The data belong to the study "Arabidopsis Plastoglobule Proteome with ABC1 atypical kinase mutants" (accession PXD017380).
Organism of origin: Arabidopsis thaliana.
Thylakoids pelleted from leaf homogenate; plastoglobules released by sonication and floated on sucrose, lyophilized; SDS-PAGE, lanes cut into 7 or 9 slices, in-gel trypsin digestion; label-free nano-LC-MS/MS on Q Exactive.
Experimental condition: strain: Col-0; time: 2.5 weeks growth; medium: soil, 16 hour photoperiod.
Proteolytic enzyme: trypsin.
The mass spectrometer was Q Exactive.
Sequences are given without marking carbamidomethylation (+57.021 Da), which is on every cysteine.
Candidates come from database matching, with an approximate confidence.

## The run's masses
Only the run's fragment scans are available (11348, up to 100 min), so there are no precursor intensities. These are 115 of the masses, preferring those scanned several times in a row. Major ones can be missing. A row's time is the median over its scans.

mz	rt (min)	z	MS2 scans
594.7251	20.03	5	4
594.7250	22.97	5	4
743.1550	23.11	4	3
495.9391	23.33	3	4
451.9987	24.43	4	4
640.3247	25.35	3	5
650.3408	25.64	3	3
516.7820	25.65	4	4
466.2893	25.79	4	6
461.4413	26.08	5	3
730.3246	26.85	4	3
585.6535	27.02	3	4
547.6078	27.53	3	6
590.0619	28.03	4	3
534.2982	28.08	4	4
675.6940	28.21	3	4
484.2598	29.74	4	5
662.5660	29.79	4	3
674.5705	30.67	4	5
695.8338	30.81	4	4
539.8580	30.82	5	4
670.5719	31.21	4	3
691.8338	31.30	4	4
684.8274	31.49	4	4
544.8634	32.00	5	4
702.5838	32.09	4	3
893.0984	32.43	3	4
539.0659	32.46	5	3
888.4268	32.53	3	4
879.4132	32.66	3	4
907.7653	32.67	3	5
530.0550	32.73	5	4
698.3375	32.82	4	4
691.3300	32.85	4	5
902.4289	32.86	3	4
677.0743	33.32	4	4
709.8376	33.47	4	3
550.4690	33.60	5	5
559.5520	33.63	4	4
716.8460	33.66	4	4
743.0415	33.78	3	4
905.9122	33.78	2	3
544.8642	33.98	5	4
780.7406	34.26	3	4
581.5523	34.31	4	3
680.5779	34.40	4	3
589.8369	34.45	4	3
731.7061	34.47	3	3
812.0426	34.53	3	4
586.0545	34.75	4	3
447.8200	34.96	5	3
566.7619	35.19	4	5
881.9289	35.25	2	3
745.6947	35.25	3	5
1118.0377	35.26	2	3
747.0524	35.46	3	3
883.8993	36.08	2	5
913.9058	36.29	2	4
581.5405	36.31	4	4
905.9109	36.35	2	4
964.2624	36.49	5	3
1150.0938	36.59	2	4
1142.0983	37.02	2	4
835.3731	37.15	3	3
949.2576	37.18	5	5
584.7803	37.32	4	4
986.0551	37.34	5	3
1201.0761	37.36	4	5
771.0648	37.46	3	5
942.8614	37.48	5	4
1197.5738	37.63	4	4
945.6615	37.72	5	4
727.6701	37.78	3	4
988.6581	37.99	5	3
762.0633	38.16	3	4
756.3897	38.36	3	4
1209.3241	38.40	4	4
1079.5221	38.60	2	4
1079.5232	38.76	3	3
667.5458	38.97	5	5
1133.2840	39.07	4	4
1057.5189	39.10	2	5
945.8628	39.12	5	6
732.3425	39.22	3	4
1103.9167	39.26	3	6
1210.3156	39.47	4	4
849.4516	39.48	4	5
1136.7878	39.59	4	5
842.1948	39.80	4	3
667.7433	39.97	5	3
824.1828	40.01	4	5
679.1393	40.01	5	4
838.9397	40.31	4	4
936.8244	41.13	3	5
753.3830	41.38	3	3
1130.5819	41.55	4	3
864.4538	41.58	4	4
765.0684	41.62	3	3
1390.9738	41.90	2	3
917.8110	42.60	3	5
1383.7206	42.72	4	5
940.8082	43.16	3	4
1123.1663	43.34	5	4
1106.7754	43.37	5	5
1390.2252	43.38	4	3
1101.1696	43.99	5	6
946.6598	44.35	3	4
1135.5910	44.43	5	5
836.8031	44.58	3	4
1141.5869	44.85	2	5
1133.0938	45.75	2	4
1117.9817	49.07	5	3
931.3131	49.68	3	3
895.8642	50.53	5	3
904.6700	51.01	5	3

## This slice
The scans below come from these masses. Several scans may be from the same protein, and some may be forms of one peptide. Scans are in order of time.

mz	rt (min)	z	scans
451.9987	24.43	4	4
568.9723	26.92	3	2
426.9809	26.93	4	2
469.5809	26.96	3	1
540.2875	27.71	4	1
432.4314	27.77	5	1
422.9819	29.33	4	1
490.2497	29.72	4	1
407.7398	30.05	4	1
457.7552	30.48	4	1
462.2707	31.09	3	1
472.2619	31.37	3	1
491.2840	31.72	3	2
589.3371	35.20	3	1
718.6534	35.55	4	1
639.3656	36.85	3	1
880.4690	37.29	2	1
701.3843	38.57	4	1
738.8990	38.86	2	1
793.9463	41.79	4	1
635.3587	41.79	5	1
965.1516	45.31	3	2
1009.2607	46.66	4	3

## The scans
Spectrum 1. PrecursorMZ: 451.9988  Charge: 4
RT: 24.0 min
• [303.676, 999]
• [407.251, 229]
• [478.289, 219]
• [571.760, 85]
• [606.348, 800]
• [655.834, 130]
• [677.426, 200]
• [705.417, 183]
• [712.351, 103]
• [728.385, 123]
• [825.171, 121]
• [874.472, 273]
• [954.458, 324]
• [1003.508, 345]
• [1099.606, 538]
Interpretation: LRHAQVPEEARELEK (very likely, 90%)
Ion assignments:
303.676  b5^2
407.251  b3
478.289  b4
606.348  b5
655.834  y11-NH3^2
677.426  a6
705.417  b6
874.472  y7
1003.508  y8

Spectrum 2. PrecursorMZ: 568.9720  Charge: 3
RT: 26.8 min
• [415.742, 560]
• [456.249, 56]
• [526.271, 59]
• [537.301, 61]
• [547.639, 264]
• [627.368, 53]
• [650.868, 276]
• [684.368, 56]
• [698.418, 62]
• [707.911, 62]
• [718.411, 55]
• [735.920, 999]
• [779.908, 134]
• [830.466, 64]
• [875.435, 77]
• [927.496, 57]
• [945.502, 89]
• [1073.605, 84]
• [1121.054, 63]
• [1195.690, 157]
Interpretation: SM(ox)GINLKDARVEVEK (very likely, 90%)
Ion assignments:
415.742  y7^2
537.301  y9^2
547.639  precursor-CH4SO^3
650.868  y11^2
698.418  y12-H2O^2
735.920  y13^2
779.908  b14^2
830.466  y7
875.435  b8
927.496  y8-H2O
945.502  y8
1073.605  y9

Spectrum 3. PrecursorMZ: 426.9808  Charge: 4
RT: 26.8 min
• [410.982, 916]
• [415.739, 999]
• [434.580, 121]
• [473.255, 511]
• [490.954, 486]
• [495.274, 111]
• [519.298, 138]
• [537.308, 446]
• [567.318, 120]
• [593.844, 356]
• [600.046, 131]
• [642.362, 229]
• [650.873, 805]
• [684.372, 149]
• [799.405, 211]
Same neutral mass as scan 2, at another charge and at about the same time. The peaks in common include scan 2's y7^2, y9^2 and y11^2.
Interpretation: SM(ox)GINLKDARVEVEK (very likely, 90%)
Ion assignments:
410.982  precursor-CH4SO^4
415.739  y7^2
473.255  y8^2
490.954  y13^3
537.308  y9^2
593.844  y10^2
642.362  y11-NH3^2
650.873  y11^2

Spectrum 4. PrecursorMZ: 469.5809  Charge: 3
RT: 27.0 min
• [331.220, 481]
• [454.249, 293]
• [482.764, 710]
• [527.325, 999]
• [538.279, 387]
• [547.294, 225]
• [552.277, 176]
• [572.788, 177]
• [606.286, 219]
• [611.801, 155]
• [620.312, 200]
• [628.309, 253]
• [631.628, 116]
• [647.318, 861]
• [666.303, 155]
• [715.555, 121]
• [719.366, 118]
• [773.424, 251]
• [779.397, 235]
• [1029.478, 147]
Interpretation: LAEEGKLDPVVGR, carrying an aluminium ion in place of three protons (+23.958 Da) at an undetermined site (very likely, 90%)
Ion assignments:
454.249  y8^2
482.764  y9^2
527.325  y5
538.279  y10-H2O^2
547.294  y10^2
611.801  y11^2
647.318  y12^2
666.303  y6
779.397  y7

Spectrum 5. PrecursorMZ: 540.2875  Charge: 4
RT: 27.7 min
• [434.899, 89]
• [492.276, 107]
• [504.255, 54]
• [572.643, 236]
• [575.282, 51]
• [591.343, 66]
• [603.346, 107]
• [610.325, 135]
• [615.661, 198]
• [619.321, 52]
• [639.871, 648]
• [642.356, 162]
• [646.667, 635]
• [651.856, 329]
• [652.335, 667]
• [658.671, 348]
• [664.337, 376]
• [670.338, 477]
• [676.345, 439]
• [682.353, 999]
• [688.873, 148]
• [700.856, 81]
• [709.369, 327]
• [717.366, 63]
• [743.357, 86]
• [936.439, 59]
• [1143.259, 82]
Interpretation: LAEEGKLDPVVGRQPQIER with an aluminium ion in place of three protons (+23.958 Da); the site is not settled (very likely, 90%)
Ion assignments:
492.276  y8^2
572.643  y15^3
591.343  y10^2
610.325  b6-H2O
615.661  y16^3
639.871  y11^2
642.356  y5
658.671  y17^3
682.353  y18^3
700.856  y12-NH3^2
709.369  y12^2

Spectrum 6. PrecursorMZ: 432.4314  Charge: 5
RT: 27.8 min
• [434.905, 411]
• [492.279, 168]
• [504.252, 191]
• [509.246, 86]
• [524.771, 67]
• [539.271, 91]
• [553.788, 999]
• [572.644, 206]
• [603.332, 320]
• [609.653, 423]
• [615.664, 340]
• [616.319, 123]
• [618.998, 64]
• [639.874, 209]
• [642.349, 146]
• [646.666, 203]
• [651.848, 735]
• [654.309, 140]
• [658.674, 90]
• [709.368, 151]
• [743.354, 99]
Interpretation: no confident match

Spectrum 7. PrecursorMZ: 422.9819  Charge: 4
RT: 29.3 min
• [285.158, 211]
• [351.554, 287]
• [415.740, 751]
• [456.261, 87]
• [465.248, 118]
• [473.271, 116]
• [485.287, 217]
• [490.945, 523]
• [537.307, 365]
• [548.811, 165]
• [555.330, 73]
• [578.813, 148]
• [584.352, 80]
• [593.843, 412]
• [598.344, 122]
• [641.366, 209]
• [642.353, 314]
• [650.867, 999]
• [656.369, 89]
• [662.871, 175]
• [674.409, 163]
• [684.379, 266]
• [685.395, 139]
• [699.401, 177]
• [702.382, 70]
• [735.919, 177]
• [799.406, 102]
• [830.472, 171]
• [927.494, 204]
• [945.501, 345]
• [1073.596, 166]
Relative to scan 3, the neutral mass is about 16.00 Da lighter. The peaks in common include that scan's y7^2, y9^2, y10^2, y11^2 and y13^3.
Interpretation: SMGINLKDARVEVEK (very likely, 90%)
Ion assignments:
285.158  internal GIN
415.740  y7^2
456.261  internal ARVE
490.945  y13^3
537.307  y9^2
593.843  y10^2
642.353  y11-NH3^2
650.867  y11^2
735.919  y13^2
830.472  y7
927.494  y8-H2O
945.501  y8
1073.596  y9

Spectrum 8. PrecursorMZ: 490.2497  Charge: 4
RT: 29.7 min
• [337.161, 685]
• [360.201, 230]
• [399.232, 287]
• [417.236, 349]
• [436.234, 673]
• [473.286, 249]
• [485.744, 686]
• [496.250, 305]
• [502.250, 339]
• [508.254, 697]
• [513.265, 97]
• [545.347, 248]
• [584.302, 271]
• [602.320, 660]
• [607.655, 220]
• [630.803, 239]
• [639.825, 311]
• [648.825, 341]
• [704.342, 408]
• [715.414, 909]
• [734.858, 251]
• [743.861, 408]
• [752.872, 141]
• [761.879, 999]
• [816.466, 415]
Interpretation: HAQVPEEARELEKELR plus an aluminium ion in place of three protons (+23.958 Da), site not determined (toss-up, 40%)
Ion assignments:
337.161  b3
399.232  y3-H2O
436.234  b4
485.744  precursor-H2O^4
508.254  y12^3
545.347  y4
584.302  y9^2
639.825  y10-H2O^2
648.825  y10^2
704.342  y11-H2O^2
752.872  y12-H2O^2
761.879  y12^2

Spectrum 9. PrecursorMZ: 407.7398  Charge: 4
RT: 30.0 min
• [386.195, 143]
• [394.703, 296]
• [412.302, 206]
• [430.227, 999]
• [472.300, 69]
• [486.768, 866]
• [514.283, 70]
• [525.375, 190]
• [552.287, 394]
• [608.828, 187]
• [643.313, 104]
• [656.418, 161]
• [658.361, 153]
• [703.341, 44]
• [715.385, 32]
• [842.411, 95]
Interpretation: AIKVIMLAQEEARR (very likely, 90%)
Ion assignments:
386.195  y6-NH3^2
394.703  y6^2
430.227  y7^2
472.300  internal KVIM
486.768  y8^2
514.283  y4-NH3
525.375  b5
552.287  y9^2
608.828  y10^2
643.313  y5-NH3
656.418  b6
658.361  y11^2
842.411  y7-NH3

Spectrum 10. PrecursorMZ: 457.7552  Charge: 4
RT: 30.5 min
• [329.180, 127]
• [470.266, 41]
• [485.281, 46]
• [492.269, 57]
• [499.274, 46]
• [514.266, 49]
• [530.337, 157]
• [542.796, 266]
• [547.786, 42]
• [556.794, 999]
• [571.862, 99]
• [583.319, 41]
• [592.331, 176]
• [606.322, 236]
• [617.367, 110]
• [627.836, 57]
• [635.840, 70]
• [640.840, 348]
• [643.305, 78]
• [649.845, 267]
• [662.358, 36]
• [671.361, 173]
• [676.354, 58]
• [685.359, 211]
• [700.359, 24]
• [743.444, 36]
Interpretation: DREIELRAEVSAIQAK (very likely, 90%)
Ion assignments:
329.180  y3-NH3
492.269  b8^2
514.266  b4
530.337  y5
547.786  b9-H2O^2
556.794  b9^2
606.322  b10^2
617.367  y6
640.840  b11-H2O^2
643.305  b5
649.845  b11^2
676.354  b12-H2O^2
685.359  b12^2

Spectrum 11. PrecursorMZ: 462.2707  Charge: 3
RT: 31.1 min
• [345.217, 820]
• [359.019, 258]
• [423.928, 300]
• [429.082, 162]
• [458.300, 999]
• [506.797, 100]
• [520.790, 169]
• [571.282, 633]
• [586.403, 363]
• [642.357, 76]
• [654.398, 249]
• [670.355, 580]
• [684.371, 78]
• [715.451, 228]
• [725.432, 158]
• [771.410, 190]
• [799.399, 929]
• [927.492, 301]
Interpretation: DARVEVEKIIGR (very likely, 90%)
Ion assignments:
423.928  y11^3
458.300  y4
520.790  b9^2
571.282  b5
586.403  y5
642.357  a6
670.355  b6
715.451  y6
799.399  b7
927.492  b8

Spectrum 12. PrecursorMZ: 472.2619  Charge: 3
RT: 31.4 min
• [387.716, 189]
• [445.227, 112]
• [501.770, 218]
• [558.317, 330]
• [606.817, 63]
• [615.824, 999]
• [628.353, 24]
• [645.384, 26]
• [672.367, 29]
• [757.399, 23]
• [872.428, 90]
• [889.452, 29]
Interpretation: AIDLIDEAGSRVR (near certain, 99%)
Ion assignments:
387.716  y7^2
445.227  y8^2
501.770  y9^2
558.317  y10^2
606.817  y11-H2O^2
615.824  y11^2
628.353  y6-NH3
645.384  y6
672.367  y12^2
757.399  y7-NH3
872.428  y8-NH3
889.452  y8

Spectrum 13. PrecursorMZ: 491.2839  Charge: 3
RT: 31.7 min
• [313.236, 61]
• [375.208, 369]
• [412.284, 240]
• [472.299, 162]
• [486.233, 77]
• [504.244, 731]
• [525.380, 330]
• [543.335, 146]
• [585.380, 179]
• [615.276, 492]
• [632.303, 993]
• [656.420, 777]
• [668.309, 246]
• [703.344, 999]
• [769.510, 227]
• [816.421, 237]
Interpretation: AIKVIMLAQEEAR (near certain, 99%)
Ion assignments:
375.208  y3
412.284  b4
472.299  internal KVIM
486.233  y4-H2O
504.244  y4
525.380  b5
615.276  y5-NH3
632.303  y5
656.420  b6
703.344  y6
769.510  b7
816.421  y7

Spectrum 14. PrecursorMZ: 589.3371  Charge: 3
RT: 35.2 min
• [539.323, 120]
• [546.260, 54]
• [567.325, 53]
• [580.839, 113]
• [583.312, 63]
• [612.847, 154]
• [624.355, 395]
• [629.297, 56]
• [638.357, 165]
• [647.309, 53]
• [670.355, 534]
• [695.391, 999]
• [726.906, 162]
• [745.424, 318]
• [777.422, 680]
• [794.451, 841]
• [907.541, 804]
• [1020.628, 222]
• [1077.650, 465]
Interpretation: VITLDM(ox)GLLVAGTKYR (near certain, 99%)
Ion assignments:
539.323  y10^2
567.325  y4
612.847  y11^2
624.355  y5
638.357  y12-CH4SO^2
670.355  y12^2
695.391  y6
726.906  y13^2
745.424  y14-CH4SO^2
777.422  y14^2
794.451  y7
907.541  y8
1020.628  y9
1077.650  y10

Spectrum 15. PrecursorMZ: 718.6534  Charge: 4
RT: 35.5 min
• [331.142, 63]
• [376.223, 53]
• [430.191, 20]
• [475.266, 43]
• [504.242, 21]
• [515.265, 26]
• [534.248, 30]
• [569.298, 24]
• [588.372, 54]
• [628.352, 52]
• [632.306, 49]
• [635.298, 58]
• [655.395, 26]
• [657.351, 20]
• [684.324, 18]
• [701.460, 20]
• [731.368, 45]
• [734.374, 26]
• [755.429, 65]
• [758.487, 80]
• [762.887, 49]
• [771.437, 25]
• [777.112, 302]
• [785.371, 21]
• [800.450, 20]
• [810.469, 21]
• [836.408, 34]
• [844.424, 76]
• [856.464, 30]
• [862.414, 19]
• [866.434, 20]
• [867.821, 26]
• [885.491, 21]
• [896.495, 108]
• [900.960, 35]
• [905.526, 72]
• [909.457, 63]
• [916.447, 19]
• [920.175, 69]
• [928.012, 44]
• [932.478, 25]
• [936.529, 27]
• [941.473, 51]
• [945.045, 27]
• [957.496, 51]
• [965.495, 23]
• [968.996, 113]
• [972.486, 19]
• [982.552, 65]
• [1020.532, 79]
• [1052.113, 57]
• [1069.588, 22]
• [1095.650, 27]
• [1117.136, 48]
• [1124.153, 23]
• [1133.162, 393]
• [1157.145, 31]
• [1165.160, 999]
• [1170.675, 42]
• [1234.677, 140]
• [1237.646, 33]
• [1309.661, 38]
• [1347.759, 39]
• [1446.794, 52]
Interpretation: IASGDVPETIEGKKVITLDM(ox)GLLVAGTK (near certain, 99%)
Ion assignments:
376.223  y4
588.372  y6
701.460  y7
758.487  y8
777.112  y22^3
810.469  b16-H2O^2
856.464  b25^3
896.495  y26^3
905.526  y9
920.175  y27^3
936.529  y18-NH3^2
945.045  y18^2
965.495  b10-H2O
1020.532  y10
1052.113  y20^2
1133.162  y22-CH4SO^2
1165.160  y22^2
1170.675  y12-CH4SO
1234.677  y12
1347.759  y13
Likely co-fragmented peptide: YTIHLPTDISEIRPGQDVTVTTDNGK, charge 4, m/z 718.37; its peaks: b4 515.265, b5 628.352, y6 635.298, y7 734.374, b8 941.473

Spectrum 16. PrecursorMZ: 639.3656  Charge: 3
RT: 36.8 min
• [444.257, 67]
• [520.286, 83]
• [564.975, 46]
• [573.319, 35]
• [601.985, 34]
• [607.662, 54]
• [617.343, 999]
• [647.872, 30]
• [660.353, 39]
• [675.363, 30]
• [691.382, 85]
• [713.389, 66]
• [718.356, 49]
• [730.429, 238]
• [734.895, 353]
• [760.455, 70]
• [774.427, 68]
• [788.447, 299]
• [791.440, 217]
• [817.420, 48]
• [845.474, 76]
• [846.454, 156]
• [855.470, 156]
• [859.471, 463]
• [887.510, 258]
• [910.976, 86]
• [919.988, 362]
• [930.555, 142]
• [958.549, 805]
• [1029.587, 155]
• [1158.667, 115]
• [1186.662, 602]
Interpretation: IIGRGSGFVAVEIPFTPR (very likely, 90%)
Ion assignments:
444.257  b9^2
520.286  y4
617.343  y5
730.429  y6
760.455  a8
788.447  b8
845.474  y16^2
859.471  y7
887.510  b9
930.555  a10
958.549  b10
1029.587  y9
1158.667  a12
1186.662  b12

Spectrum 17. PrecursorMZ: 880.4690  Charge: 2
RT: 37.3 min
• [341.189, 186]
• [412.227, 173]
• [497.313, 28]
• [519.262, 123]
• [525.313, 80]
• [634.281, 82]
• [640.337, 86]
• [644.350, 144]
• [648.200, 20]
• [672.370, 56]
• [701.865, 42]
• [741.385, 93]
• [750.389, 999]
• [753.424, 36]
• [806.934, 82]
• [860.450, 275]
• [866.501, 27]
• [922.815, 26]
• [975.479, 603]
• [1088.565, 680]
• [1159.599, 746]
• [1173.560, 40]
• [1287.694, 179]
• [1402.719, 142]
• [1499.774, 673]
Interpretation: FLPDKAIDLIDEAGSR (near certain, 99%)
Ion assignments:
634.281  y6
644.350  y12^2
672.370  b6
701.865  y13^2
741.385  b14-NH3^2
750.389  y14^2
806.934  y15^2
860.450  y8
975.479  y9
1088.565  y10
1159.599  y11
1287.694  y12
1402.719  y13
1499.774  y14

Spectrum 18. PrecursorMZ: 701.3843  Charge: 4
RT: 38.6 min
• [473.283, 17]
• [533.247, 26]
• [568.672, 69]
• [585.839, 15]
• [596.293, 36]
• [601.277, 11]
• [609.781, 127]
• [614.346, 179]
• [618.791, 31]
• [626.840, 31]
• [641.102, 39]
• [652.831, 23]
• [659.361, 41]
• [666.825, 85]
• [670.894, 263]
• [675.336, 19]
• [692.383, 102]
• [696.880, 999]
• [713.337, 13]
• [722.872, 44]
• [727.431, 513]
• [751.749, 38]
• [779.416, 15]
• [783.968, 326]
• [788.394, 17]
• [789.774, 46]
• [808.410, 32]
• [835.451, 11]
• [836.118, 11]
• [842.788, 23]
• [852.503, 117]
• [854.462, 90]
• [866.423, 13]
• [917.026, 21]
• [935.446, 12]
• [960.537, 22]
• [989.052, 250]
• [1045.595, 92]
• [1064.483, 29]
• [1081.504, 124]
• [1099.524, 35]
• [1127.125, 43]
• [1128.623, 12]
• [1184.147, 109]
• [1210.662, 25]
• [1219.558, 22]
Interpretation: QLGHNYIGSEHLLLGLLREGEGVAAR (near certain, 99%)
Ion assignments:
473.283  y5
533.247  b5-NH3
568.672  y16^3
585.839  y11^2
609.781  b11-H2O^2
614.346  y12^2
618.791  b11^2
626.840  y23^4
641.102  y24^4
666.825  b12-NH3^2
670.894  y13^2
675.336  b12^2
696.880  precursor-H2O^4
713.337  b6
722.872  b13-H2O^2
727.431  y14^2
751.749  y21^3
779.416  b14-H2O^2
783.968  y15^2
788.394  y8
789.774  y22^3
808.410  b7-H2O
835.451  y23^3
852.503  y16^2
854.462  y24^3
866.423  b8-NH3
917.026  y17^2
960.537  y18^2
989.052  y19^2
1045.595  y20^2
1081.504  b10-H2O
1099.524  b10
1127.125  y21^2
1184.147  y22^2
1210.662  y12-NH3
1219.558  b11-NH3

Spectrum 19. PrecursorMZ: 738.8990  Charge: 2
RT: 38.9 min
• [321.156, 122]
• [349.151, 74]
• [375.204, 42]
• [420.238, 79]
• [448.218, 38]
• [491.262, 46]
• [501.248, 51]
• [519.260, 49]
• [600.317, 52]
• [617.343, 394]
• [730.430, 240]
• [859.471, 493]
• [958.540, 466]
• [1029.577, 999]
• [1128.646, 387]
Compared with scan 16, the neutral mass is about 439.29 Da lighter. Shared peaks include that scan's y5, y6, y7 and y9. Moved by the same mass: scan 16's b8 to 349.151 (b4 here), b9 to 448.218 (b5 here), b10 to 519.260 (b6 here).
Interpretation: GSGFVAVEIPFTPR (very likely, 90%)
Ion assignments:
321.156  a4
349.151  b4
375.204  internal GFVA
448.218  b5
491.262  a6
501.248  b6-H2O
519.260  b6
600.317  b7-H2O
617.343  y5
730.430  y6
859.471  y7
958.540  y8
1029.577  y9
1128.646  y10

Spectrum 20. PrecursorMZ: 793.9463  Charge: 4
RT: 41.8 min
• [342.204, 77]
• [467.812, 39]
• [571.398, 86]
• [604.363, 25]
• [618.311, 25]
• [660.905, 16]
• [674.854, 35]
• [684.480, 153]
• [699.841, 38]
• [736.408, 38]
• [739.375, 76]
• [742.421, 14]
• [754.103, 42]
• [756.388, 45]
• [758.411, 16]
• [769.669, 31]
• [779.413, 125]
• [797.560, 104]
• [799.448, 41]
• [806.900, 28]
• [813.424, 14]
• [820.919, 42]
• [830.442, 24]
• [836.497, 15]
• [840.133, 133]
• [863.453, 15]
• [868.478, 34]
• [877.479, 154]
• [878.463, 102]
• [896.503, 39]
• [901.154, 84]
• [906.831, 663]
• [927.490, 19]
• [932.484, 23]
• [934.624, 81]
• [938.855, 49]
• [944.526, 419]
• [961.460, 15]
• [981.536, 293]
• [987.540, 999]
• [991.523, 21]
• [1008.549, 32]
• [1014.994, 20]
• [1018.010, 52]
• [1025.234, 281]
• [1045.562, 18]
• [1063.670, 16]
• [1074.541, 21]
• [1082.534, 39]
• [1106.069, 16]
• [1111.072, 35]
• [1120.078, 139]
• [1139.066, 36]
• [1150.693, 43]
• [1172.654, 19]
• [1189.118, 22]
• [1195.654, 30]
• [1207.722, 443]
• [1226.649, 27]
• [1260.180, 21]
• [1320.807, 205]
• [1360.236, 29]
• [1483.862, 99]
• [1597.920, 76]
Interpretation: VLELSLEEARQLGHNYIGSEHLLLGLLR (near certain, 99%)
Ion assignments:
342.204  b3
467.812  y8^2
571.398  y5
604.363  y11^2
660.905  y12^2
684.480  y6
754.103  y20^3
779.413  b14-H2O^2
797.560  y7
799.448  y14^2
830.442  b22^3
840.133  y22^3
896.503  y16^2
906.831  y24^3
934.624  y8
944.526  y25^3
987.540  y26^3
1008.549  y18-NH3^2
1025.234  y27^3
1063.670  y9
1111.072  b20-H2O^2
1120.078  b20^2
1150.693  y10
1207.722  y11
1320.807  y12
1483.862  y13
1597.920  y14

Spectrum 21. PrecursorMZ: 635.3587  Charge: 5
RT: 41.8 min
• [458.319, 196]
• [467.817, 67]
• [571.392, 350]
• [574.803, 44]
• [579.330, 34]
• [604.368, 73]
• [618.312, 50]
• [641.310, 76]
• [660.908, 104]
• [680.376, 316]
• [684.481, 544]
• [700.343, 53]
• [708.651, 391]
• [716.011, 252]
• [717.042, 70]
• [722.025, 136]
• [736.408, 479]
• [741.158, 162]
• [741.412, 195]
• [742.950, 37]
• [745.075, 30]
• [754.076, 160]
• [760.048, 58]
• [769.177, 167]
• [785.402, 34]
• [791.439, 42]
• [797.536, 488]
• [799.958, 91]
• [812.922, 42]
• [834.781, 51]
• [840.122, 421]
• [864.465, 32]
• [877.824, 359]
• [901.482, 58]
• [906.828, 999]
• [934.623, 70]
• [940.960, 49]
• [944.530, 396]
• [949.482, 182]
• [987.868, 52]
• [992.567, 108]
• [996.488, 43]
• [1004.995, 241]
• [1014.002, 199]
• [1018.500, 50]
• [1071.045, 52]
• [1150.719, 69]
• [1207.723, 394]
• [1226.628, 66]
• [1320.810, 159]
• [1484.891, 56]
The same neutral mass as scan 20, at another charge and at about the same time. Shared peaks include that scan's y8^2, y11, y11^2, y12, y12^2, y22^3, y24^3 and y25^3.
Interpretation: VLELSLEEARQLGHNYIGSEHLLLGLLR (very likely, 90%)
Ion assignments:
467.817  y8^2
571.392  y5
604.368  y11^2
660.908  y12^2
684.481  y6
840.122  y22^3
877.824  y23^3
906.828  y24^3
934.623  y8
944.530  y25^3
1207.723  y11
1320.810  y12

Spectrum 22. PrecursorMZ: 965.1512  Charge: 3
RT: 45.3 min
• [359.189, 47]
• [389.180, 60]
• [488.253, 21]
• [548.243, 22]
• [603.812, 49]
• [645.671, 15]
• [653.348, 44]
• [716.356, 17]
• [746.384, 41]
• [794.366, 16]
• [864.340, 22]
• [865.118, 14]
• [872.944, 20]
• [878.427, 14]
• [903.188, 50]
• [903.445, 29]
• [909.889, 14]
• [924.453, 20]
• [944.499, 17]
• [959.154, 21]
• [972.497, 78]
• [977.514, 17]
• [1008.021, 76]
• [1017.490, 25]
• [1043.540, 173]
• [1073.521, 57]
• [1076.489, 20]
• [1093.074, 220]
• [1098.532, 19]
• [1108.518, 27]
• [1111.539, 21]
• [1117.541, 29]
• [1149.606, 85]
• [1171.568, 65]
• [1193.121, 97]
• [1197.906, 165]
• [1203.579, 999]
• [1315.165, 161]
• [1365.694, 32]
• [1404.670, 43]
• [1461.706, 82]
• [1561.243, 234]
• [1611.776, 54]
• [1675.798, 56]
Interpretation: YTDESLVAAAQLSYQYISDRFLPDK (very likely, 90%)
Ion assignments:
359.189  y3
872.944  y14^2
959.154  precursor-H2O^3
972.497  y16^2
977.514  y8
1008.021  y17^2
1043.540  y18^2
1093.074  y19^2
1149.606  y20^2
1193.121  y21^2
1315.165  y23^2
1365.694  y24^2

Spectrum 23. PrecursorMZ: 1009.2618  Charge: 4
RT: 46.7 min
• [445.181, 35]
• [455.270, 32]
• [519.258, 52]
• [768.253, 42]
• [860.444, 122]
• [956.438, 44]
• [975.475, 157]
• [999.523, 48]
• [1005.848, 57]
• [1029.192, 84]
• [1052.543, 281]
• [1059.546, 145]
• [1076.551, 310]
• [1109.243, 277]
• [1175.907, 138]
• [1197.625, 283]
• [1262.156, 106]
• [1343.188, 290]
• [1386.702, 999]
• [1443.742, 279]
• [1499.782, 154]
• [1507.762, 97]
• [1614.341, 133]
Against scan 17, the neutral mass is about 2274.09 Da heavier. Shared peaks include scan 17's y8, y9 and y14.
Interpretation: YTDESLVAAAQLSYQYISDRFLPDKAIDLIDEAGSR (very likely, 90%)
Ion assignments:
519.258  y5
860.444  y8
975.475  y9
1052.543  y28^3
1059.546  y19^2
1109.243  y30^3
1197.625  y21^2
1343.188  y23^2
1386.702  y24^2
1499.782  y14

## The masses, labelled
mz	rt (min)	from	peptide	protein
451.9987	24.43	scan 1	LRHAQVPEEARELEK	CLPC1
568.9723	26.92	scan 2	SM(ox)GINLKDARVEVEK	CLPC1
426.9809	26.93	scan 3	SM(ox)GINLKDARVEVEK	CLPC1
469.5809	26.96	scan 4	LAEEGKLDPVVGR and an aluminium ion in place of three protons (+23.958 Da), position not fixed by the fragments	CLPC1 (or a close relative)
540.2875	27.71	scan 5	LAEEGKLDPVVGRQPQIER with an aluminium ion in place of three protons (+23.958 Da); the site is not settled	CLPC1 (or a close relative)
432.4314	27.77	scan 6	not assigned	-
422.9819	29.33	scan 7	SMGINLKDARVEVEK	CLPC1
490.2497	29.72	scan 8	HAQVPEEARELEKELR and an aluminium ion in place of three protons (+23.958 Da), position not fixed by the fragments (only a guess)	CLPC1, if the peptide is right
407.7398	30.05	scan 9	AIKVIMLAQEEARR	CLPC1
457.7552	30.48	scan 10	DREIELRAEVSAIQAK	CLPC1
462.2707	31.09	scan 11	DARVEVEKIIGR	CLPC1
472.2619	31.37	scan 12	AIDLIDEAGSRVR	CLPC1 (or a close relative)
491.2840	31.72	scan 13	AIKVIMLAQEEAR	CLPC1
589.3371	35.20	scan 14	VITLDM(ox)GLLVAGTKYR	CLPC1 (or a close relative)
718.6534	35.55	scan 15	IASGDVPETIEGKKVITLDM(ox)GLLVAGTK	CLPC1
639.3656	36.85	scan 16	IIGRGSGFVAVEIPFTPR	CLPC1 (or a close relative)
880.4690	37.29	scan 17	FLPDKAIDLIDEAGSR	CLPC1 (or a close relative)
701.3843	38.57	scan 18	QLGHNYIGSEHLLLGLLREGEGVAAR	CLPC1 (or a close relative)
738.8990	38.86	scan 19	GSGFVAVEIPFTPR	CLPC1 (or a close relative)
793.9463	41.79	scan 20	VLELSLEEARQLGHNYIGSEHLLLGLLR	CLPC1 (or a close relative)
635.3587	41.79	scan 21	VLELSLEEARQLGHNYIGSEHLLLGLLR	CLPC1 (or a close relative)
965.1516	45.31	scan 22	YTDESLVAAAQLSYQYISDRFLPDK	CLPC1
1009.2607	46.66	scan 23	YTDESLVAAAQLSYQYISDRFLPDKAIDLIDEAGSR	CLPC1

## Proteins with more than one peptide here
- Scans 1, 2, 3, 4, 5, 7, 9, 10, 11, 12, 13, 14, 15, 16, 17, 18, 19, 20, 21, 22 and 23: 18 peptides of Chaperone protein ClpC1, chloroplastic (CLPC1, Q9FI56). These scans cover residues 102-115, 144-176, 180-215, 267-285, 319-348, 460-512 and 538-553 of its 929 residues. 9 of the peptides could also come from a close relative. Scan 8 may belong here too.